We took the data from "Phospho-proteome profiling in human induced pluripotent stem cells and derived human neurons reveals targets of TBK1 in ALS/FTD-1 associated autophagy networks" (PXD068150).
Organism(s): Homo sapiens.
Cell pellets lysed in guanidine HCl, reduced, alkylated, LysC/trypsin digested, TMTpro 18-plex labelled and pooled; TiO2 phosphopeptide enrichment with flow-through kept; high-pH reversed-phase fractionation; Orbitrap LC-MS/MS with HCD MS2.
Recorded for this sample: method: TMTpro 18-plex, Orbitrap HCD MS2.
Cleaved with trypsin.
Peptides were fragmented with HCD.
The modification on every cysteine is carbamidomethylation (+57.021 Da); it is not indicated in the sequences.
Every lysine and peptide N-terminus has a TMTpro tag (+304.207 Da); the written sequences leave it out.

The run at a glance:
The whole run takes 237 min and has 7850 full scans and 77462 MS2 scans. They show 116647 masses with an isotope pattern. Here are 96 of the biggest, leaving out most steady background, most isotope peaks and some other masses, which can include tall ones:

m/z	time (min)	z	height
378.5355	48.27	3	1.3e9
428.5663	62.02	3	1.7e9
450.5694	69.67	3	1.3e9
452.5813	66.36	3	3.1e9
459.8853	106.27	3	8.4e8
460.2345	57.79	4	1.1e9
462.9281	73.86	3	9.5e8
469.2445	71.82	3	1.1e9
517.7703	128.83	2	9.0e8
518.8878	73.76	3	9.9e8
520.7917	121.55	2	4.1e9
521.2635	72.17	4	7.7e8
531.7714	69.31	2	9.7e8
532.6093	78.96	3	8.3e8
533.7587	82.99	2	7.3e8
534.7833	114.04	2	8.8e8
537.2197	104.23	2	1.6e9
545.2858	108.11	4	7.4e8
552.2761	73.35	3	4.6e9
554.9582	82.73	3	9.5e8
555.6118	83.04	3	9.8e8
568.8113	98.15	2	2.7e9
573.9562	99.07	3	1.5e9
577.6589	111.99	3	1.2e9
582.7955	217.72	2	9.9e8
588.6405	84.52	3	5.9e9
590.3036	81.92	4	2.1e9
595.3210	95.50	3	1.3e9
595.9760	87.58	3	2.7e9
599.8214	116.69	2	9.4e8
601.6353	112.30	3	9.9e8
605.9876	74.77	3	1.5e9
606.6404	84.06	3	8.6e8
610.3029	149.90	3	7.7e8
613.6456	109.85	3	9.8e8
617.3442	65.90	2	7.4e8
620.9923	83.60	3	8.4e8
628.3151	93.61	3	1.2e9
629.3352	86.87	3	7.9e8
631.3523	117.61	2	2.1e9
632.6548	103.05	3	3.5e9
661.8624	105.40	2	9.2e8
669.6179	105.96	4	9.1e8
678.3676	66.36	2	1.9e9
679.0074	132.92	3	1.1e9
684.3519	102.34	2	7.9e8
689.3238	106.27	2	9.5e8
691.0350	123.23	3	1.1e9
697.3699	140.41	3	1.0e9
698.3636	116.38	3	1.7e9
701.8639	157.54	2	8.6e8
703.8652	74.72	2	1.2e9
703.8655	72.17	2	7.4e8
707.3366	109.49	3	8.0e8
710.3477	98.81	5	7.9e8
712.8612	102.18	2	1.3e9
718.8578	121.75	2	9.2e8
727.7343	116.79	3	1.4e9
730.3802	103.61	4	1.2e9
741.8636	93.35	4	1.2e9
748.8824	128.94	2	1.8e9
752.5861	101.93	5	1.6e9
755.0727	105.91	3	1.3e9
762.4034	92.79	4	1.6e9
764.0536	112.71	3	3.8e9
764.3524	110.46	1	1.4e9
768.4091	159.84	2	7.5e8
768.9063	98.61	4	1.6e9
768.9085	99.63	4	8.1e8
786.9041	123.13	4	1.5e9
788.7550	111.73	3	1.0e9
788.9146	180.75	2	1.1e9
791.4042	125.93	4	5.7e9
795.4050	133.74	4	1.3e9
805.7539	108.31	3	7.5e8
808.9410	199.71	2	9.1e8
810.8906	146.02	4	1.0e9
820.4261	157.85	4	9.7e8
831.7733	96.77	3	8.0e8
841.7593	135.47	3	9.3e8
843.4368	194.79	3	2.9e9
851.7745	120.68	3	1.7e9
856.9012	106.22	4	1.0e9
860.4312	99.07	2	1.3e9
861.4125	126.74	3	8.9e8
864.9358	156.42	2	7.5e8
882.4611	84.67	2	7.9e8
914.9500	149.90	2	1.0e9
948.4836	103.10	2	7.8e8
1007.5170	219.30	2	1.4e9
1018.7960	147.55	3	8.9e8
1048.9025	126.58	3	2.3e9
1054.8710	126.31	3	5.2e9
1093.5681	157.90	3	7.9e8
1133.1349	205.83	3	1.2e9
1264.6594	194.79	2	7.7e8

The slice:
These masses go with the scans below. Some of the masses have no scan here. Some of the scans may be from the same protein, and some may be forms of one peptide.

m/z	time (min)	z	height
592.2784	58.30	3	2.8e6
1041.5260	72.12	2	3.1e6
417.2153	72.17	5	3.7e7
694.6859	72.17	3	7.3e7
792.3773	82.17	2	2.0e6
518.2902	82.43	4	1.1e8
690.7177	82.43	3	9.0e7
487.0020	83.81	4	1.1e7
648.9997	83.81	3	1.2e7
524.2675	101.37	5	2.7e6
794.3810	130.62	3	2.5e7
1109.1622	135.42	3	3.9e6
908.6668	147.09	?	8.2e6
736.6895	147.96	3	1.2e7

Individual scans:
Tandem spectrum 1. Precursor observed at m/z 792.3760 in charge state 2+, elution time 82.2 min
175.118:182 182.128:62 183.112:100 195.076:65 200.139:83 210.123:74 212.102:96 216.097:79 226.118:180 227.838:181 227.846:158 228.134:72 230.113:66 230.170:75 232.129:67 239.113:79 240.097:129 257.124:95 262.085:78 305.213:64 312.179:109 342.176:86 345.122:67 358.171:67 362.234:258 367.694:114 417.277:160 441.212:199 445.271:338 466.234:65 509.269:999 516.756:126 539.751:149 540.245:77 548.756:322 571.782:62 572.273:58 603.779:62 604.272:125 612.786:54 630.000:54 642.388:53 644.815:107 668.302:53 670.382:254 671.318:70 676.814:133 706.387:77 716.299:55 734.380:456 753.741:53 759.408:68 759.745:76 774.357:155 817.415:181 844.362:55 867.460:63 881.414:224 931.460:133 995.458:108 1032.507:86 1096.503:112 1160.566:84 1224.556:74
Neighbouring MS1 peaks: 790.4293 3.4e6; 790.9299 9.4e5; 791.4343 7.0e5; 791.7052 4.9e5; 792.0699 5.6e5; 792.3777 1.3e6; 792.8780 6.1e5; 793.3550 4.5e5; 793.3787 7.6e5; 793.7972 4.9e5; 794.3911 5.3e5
Annotation: y2 = 232.129; whole tag = 305.213; y3-H2O = 342.176; int TQQ = 358.171; b1 = 362.234; b2-CH4SO = 445.271; b2 = 509.269; b4-CH4SO = 670.382; a4 = 706.387; int PQM(ox)NTQ = 716.299; b4 = 734.380; b5-CH4SO = 817.415; b5 = 881.414; b6-CH4SO = 931.460; b6 = 995.458; b7-CH4SO = 1032.507; b7 = 1096.503; b8-CH4SO = 1160.566; b8 = 1224.556
Rank 1: GM(ox)PQM(ox)NTQQVN
Probability correct: 99%
Source protein: Caprin-1 (CAPRIN1, Q14444)

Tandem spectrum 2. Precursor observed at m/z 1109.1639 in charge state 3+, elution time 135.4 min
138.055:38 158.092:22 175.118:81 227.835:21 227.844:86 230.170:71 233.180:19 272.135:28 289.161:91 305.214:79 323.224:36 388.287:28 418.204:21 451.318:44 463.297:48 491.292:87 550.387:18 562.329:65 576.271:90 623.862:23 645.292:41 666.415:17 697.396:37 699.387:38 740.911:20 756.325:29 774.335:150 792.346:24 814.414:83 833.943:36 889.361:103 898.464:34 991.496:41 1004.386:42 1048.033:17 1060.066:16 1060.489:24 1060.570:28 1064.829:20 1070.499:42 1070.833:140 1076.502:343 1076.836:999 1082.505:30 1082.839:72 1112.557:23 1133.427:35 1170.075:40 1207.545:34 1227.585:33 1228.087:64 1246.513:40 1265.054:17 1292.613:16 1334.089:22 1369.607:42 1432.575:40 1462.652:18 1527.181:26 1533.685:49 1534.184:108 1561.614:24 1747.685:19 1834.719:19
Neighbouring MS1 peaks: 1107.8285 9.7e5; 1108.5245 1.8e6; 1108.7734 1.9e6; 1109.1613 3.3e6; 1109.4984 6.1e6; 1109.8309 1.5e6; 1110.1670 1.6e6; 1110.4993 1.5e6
Annotation: y1-NH3 = 158.092; y1 = 175.118; y2-NH3 = 272.135; y2 = 289.161; whole tag = 305.214; y3 = 418.204; a1 = 463.297; b1 = 491.292; b2 = 562.329; y5 = 576.271; b5^2+ = 623.862; y6-H3PO4 = 645.292; b6^2+ = 697.396; b3 = 699.387; b7^2+ = 740.911; y7-H3PO4 = 774.335; b4 = 814.414; b9^2+ = 833.943; y8-H3PO4 = 889.361; b10^2+ = 898.464; b12^2+ = 991.496; y9-H3PO4 = 1004.386; b13^2+ = 1048.033; parent-H3PO4^3+ = 1076.502; parent-H3PO4^3+ isotope = 1076.836; b14^2+ = 1112.557; y10-H3PO4 = 1133.427; b15^2+ = 1170.075; y19-H3PO4^2+ = 1207.545; b16^2+ = 1227.585; b16^2+ isotope = 1228.087; y11-H3PO4 = 1246.513; y20-H3PO4^2+ = 1265.054; y13-H3PO4 = 1432.575; b22-H3PO4^2+ = 1527.181; y14-H3PO4 = 1561.614; y16-H3PO4 = 1747.685; y17-H3PO4 = 1834.719
Rank 1: WAHDKFSGEEGEIEDDES(ph)GTENR
Probability correct: 98%
Source protein: Thyroid hormone receptor-associated protein 3 (THRAP3, Q9Y2W1)

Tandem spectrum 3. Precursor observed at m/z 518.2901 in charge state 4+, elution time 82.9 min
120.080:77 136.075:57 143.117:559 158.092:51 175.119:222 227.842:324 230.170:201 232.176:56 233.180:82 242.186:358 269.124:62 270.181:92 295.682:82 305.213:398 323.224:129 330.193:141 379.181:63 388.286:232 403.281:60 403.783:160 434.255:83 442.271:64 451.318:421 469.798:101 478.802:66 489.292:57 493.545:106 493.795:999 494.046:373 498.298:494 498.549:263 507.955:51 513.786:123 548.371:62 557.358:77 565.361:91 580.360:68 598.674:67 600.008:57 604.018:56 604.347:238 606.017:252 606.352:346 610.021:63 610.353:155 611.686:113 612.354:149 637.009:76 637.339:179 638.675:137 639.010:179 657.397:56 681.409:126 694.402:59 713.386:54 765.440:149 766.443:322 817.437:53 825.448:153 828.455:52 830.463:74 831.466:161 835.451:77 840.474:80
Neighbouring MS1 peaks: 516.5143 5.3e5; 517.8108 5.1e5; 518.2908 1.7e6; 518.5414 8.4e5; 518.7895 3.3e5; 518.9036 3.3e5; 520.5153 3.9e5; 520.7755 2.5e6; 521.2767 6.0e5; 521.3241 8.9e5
Annotation: b2^2+ = 295.682; whole tag = 305.213; b3-H3PO4^2+ = 330.193; b3^2+ = 379.181; b1 = 434.255; y1 = 451.318; parent-H3PO4^4+ = 493.795; parent-H3PO4^4+ isotope = 494.046; parent-H2O^4+ = 513.786; y4^2+ = 557.358; y2 = 580.360; y6^2+ = 657.397; y3 = 681.409
Rank 1: ERS(ph)AEKTEK
Probability correct: 99%
Source protein: Thyroid hormone receptor-associated protein 3 (THRAP3, Q9Y2W1)

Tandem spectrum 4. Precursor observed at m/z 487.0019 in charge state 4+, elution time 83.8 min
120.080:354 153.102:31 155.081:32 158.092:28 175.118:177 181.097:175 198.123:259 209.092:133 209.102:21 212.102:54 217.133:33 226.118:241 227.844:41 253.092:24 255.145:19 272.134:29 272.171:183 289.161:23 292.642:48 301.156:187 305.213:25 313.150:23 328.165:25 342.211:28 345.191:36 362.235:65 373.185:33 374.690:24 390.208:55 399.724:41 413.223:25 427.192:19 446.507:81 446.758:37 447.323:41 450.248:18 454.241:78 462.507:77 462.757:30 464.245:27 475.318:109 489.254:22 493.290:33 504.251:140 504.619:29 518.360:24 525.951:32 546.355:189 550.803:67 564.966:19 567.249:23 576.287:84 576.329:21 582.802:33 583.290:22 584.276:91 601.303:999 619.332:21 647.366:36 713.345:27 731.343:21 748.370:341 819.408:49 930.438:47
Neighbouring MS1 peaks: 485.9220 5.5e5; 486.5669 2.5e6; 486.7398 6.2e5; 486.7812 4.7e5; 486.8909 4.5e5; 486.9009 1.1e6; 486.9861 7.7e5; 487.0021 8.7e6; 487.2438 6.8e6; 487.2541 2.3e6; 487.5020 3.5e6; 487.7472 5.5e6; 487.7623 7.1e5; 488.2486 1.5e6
Annotation: y1-NH3 = 158.092; y1 = 175.118; y2-NH3 = 255.145; y2 = 272.171; whole tag = 305.213; b4^2+ = 342.211; b1 = 362.235; b5^2+ = 399.724; a2 = 447.323; parent-H3PO4^4+ = 462.507; parent-H3PO4^4+ isotope = 462.757; b6^2+ = 464.245; b2 = 475.318; a3 = 518.360; b3 = 546.355; y7-H3PO4^2+ = 582.802
Rank 1: GLAHDEM(ox)KS(ph)PR
Probability correct: 99%
Source protein: Thyroid hormone receptor-associated protein 3 (THRAP3, Q9Y2W1)

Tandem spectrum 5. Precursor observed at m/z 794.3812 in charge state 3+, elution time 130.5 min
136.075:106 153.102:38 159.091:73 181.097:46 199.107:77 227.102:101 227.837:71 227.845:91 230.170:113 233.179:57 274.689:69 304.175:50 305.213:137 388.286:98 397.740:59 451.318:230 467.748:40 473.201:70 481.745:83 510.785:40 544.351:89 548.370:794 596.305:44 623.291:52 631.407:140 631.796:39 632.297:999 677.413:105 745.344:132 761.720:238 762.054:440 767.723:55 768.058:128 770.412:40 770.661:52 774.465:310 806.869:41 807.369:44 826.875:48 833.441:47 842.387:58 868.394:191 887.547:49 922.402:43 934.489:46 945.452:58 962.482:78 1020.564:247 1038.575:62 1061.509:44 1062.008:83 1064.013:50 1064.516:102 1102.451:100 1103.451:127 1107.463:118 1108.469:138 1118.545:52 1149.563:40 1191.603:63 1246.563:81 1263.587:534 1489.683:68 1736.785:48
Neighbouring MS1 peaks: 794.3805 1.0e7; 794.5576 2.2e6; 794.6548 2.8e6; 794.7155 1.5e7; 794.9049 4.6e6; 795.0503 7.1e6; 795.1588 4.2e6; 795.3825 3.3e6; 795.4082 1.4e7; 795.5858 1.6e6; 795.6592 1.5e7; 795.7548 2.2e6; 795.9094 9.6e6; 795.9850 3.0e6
Annotation: imm Y = 136.075; imm W = 159.091; int PE-CO = 199.107; int PE = 227.102; y2^2+ = 274.689; whole tag = 305.213; y4-H3PO4^2+ = 397.740; y1 = 451.318; b5^2+ = 481.745; y6-H3PO4^2+ = 510.785; y2 = 548.370; b7-H2O^2+ = 623.291; y3-H3PO4 = 631.407; b7^2+ = 632.297; b9^2+ = 745.344; parent-H3PO4^3+ = 761.720; parent-H3PO4^3+ isotope = 762.054; b10^2+ = 826.875; b4 = 833.441; b11-H3PO4^2+ = 868.394; a5 = 934.489; b5-NH3 = 945.452; b5 = 962.482; y6-H3PO4 = 1020.564; y6 = 1118.545; b7-NH3 = 1246.563; b7 = 1263.587; b9 = 1489.683
Rank 1: NREEEWDPEYT(ph)PK
Probability correct: 99%
Source protein: Thyroid hormone receptor-associated protein 3 (THRAP3, Q9Y2W1)

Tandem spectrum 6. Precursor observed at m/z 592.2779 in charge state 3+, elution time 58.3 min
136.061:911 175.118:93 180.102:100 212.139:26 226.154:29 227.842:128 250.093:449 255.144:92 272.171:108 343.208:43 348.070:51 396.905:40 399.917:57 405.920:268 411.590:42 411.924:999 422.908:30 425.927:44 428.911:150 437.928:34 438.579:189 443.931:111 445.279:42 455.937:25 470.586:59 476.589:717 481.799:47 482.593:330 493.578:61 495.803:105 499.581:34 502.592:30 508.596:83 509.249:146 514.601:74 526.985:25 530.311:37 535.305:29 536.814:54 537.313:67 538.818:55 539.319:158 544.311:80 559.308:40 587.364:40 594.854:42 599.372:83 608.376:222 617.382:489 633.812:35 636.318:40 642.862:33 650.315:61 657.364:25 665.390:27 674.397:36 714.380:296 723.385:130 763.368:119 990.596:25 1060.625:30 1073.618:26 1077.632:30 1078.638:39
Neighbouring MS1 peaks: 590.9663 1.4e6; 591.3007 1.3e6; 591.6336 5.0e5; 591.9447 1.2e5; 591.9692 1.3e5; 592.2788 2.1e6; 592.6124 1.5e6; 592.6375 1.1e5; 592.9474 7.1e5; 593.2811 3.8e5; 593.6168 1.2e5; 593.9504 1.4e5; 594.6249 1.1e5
Annotation: nothing assigned
Rank 1: unassigned

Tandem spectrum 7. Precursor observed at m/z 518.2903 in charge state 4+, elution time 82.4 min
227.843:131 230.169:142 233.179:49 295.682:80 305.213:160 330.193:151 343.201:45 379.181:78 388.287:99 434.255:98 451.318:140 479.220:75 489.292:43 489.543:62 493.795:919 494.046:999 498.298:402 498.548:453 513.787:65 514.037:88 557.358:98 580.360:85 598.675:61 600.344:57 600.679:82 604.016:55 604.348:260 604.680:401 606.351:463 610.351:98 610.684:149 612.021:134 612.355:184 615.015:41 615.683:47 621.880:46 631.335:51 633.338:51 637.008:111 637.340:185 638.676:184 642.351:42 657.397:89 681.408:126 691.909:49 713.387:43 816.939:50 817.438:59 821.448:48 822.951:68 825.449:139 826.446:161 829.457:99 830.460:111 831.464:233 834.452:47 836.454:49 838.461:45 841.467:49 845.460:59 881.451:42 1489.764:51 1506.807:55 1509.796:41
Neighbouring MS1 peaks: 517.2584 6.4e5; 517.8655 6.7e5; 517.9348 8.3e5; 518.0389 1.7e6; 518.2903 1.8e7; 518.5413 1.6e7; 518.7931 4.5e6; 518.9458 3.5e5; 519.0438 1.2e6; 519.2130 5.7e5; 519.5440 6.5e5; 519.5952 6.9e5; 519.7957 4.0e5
The same precursor as scan 3. Shared peaks include that scan's b1, b2^2+, b3^2+, y1, y2, y3, y4^2+ and y6^2+.
Annotation: b2^2+ = 295.682; whole tag = 305.213; b3-H3PO4^2+ = 330.193; b3^2+ = 379.181; b1 = 434.255; y1 = 451.318; b5^2+ = 479.220; parent-H3PO4^4+ = 493.795; parent-H3PO4^4+ isotope = 494.046; parent-H2O^4+ = 513.787; parent-NH3^4+ = 514.037; y4^2+ = 557.358; y2 = 580.360; y5^2+ = 621.880; y6^2+ = 657.397; y3 = 681.408; y7-H3PO4^2+ = 691.909
Rank 1: ERS(ph)AEKTEK
Probability correct: 99%
Source protein: Thyroid hormone receptor-associated protein 3 (THRAP3, Q9Y2W1)

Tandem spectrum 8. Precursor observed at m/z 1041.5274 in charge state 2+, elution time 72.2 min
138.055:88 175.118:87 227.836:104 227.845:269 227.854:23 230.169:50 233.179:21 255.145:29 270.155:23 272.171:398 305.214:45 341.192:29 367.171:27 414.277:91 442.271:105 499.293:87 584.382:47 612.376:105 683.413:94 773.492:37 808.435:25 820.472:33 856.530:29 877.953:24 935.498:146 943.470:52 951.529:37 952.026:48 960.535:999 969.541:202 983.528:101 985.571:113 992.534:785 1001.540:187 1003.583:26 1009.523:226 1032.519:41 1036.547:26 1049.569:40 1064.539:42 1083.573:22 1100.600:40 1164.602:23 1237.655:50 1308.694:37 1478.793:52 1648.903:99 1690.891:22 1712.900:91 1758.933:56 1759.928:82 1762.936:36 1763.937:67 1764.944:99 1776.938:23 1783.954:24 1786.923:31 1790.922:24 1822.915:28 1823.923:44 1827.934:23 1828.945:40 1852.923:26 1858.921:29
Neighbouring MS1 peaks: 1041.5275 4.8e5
Against scan 4, this peptide measures about 137.06 Da heavier. The peaks in common include that scan's y1 and y2. Moved by the same mass: that scan's b1 to 499.293 (b2 here), b2 to 612.376 (b3 here), b3 to 683.413 (b4 here).
Annotation: y1 = 175.118; y2-NH3 = 255.145; y2 = 272.171; whole tag = 305.214; y3-H3PO4 = 341.192; a1 = 414.277; b1 = 442.271; b2 = 499.293; a3 = 584.382; b3 = 612.376; b4 = 683.413; y4-H3PO4 = 773.492; b5 = 820.472; b6 = 935.498; parent-H3PO4^2+ = 992.534; parent-CH4SO^2+ = 1009.523; parent-H2O^2+ = 1032.519; a7 = 1036.547; y6-H3PO4 = 1049.569; b7 = 1064.539; y7-H3PO4 = 1164.602; b10-H3PO4 = 1712.900
Rank 1: HGLAHDEM(ox)KS(ph)PR
Probability correct: 99%
Source protein: Thyroid hormone receptor-associated protein 3 (THRAP3, Q9Y2W1)

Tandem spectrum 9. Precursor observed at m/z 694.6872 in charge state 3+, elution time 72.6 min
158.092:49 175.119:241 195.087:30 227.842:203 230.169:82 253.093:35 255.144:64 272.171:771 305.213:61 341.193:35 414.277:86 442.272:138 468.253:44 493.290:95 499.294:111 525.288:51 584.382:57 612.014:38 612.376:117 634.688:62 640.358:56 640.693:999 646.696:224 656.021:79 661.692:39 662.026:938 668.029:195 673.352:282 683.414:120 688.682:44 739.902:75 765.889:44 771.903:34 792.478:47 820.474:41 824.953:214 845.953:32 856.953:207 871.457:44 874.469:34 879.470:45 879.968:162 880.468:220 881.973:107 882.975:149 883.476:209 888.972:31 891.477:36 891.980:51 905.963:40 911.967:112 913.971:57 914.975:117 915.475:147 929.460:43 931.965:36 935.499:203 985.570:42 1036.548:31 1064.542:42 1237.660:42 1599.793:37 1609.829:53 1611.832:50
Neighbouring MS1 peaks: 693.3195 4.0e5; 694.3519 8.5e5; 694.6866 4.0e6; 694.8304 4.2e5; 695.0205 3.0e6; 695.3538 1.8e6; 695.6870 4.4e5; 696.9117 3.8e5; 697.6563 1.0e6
The same neutral mass as scan 8, at another charge and at about the same time. Recurring here: scan 8's b2, b3, b4, b5, b6, b7, y1 and y2.
Annotation: y1-NH3 = 158.092; y1 = 175.119; int HD = 253.093; y2-NH3 = 255.144; y2 = 272.171; whole tag = 305.213; y3-H3PO4 = 341.193; a1 = 414.277; b1 = 442.272; b6^2+ = 468.253; b2 = 499.294; y6-H3PO4^2+ = 525.288; a3 = 584.382; b3 = 612.376; parent-H3PO4^3+ = 662.026; parent-CH4SO^3+ = 673.352; b4 = 683.414; parent-H2O^3+ = 688.682; y11-H3PO4^2+ = 771.903; a5 = 792.478; b5 = 820.474; b10-H3PO4^2+ = 856.953; b6 = 935.499; a7 = 1036.548; b7 = 1064.542
Rank 1: HGLAHDEM(ox)KS(ph)PR
Probability correct: 99%
Source protein: Thyroid hormone receptor-associated protein 3 (THRAP3, Q9Y2W1)

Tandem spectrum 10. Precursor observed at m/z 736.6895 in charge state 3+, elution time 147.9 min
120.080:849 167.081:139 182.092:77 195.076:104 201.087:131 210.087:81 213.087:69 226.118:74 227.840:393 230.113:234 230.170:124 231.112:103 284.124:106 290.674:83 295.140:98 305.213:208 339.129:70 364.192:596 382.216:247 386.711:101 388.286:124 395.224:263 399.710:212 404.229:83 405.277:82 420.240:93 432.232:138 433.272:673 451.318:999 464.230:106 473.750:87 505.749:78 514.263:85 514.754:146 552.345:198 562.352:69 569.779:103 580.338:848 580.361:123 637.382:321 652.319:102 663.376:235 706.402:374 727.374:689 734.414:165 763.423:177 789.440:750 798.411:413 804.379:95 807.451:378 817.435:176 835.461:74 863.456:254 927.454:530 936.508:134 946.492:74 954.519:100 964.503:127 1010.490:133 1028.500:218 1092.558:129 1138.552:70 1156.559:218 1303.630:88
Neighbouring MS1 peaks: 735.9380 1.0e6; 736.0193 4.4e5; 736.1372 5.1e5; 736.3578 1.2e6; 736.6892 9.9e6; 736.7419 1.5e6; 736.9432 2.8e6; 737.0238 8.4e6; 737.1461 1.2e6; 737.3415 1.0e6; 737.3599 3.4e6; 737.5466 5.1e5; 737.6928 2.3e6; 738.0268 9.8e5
Annotation: imm F = 120.080; int AE = 201.087; int TQ = 230.113; whole tag = 305.213; y5-H3PO4^2+ = 404.229; a1 = 405.277; b1 = 433.272; y1 = 451.318; a2 = 552.345; y2-H2O = 562.352; b2 = 580.338; y2 = 580.361; y3 = 637.382; b3-CH4SO = 663.376; y4-H3PO4 = 706.402; b3 = 727.374; b4-CH4SO = 734.414; b4 = 798.411; y4 = 804.379; y5-H3PO4 = 807.451; b5-CH4SO = 863.456; b5 = 927.454; y6-H3PO4 = 954.519; b6-CH4SO = 964.503; b6-H2O = 1010.490; b6 = 1028.500; b7-CH4SO = 1092.558; b7-H2O = 1138.552; b7 = 1156.559; b8 = 1303.630
Rank 1: QFM(ox)AETQFTS(ph)GEK
Probability correct: 99%
Source protein: Caprin-1 (CAPRIN1, Q14444)

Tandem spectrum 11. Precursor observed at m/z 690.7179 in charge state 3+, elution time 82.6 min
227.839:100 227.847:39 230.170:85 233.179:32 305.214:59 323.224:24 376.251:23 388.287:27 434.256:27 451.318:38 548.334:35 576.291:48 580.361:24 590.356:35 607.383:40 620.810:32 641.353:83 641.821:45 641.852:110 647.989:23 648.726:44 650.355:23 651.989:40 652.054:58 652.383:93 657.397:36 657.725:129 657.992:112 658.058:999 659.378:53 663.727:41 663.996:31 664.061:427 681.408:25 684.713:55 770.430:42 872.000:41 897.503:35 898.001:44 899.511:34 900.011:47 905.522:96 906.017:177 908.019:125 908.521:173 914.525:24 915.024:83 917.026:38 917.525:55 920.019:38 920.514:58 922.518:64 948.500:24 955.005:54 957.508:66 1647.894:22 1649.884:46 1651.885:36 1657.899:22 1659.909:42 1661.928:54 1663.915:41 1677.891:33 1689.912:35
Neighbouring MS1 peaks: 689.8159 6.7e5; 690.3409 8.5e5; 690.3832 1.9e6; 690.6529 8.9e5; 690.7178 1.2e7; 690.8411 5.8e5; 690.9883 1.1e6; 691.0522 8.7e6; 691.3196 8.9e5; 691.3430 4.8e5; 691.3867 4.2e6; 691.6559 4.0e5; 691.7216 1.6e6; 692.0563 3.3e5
The same neutral mass as scan 7, in a different charge state and at about the same time. The peaks in common include scan 7's b1, y1, y2, y3 and y6^2+.
Annotation: whole tag = 305.214; b1 = 434.256; y1 = 451.318; y2 = 580.361; b2 = 590.356; y6^2+ = 657.397; parent-H3PO4^3+ = 658.058; b3-H3PO4 = 659.378; y3 = 681.408; parent-H2O^3+ = 684.713
Rank 1: ERS(ph)AEKTEK
Probability correct: 99%
Source protein: Thyroid hormone receptor-associated protein 3 (THRAP3, Q9Y2W1)

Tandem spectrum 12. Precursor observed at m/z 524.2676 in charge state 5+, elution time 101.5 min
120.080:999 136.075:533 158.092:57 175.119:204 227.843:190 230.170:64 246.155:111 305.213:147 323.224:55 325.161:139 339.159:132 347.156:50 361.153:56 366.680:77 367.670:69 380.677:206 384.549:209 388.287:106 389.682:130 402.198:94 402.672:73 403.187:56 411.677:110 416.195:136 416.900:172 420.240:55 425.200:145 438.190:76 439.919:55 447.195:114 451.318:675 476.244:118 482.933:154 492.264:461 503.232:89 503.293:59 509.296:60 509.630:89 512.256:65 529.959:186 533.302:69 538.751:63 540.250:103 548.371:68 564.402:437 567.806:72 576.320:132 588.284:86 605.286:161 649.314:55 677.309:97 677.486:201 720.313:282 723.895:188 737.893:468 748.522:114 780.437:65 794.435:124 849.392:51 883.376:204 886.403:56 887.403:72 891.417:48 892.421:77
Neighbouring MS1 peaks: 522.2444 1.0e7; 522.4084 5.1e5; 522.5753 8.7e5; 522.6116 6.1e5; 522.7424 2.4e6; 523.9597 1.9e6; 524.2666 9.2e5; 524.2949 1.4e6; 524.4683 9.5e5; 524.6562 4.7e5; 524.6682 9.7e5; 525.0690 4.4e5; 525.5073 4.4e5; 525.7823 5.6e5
Annotation: imm F = 120.080; imm Y = 136.075; y1-NH3 = 158.092; y1 = 175.119; y2 = 246.155; whole tag = 305.213; b8^3+ = 384.549; b9^3+ = 416.900; y4 = 476.244; b11^3+ = 492.264; b12^3+ = 529.959; b8-NH3^2+ = 567.806; b8^2+ = 576.320; y5 = 605.286; y6 = 720.313; b11^2+ = 737.893; b12^2+ = 794.435; y7 = 883.376
Rank 1: GRRPEHGGPPELFYDETEAR
Probability correct: 99%
Source protein: 18S rRNA (guanine-N(7))-methyltransferase (BUD23, O43709)

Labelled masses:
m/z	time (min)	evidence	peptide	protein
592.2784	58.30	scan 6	no label	-
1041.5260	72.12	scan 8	HGLAHDEM(ox)KS(ph)PR	THRAP3
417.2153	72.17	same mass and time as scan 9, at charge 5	HGLAHDEM(ox)KS(ph)PR	THRAP3
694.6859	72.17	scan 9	HGLAHDEM(ox)KS(ph)PR	THRAP3
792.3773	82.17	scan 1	GM(ox)PQM(ox)NTQQVN	CAPRIN1
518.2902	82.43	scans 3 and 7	ERS(ph)AEKTEK	THRAP3
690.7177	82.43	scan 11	ERS(ph)AEKTEK	THRAP3
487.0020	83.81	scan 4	GLAHDEM(ox)KS(ph)PR	THRAP3
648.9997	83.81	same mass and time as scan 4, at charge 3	GLAHDEM(ox)KS(ph)PR	THRAP3
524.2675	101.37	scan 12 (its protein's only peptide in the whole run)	GRRPEHGGPPELFYDETEAR	BUD23 (rests on one peptide)
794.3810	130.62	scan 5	NREEEWDPEYT(ph)PK	THRAP3
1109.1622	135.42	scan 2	WAHDKFSGEEGEIEDDES(ph)GTENR	THRAP3
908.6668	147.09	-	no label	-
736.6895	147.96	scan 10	QFM(ox)AETQFTS(ph)GEK	CAPRIN1

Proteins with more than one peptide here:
- Scans 1 and 10: 2 peptides of Caprin-1 (CAPRIN1, Q14444). These scans cover residues 298-310 and 699-709 of its 709 residues.
- Scans 2, 3, 4, 5, 7, 8, 9 and 11: 5 peptides of Thyroid hormone receptor-associated protein 3 (THRAP3, Q9Y2W1). These scans cover residues 689-700, 751-759, 864-876 and 922-944 of its 955 residues.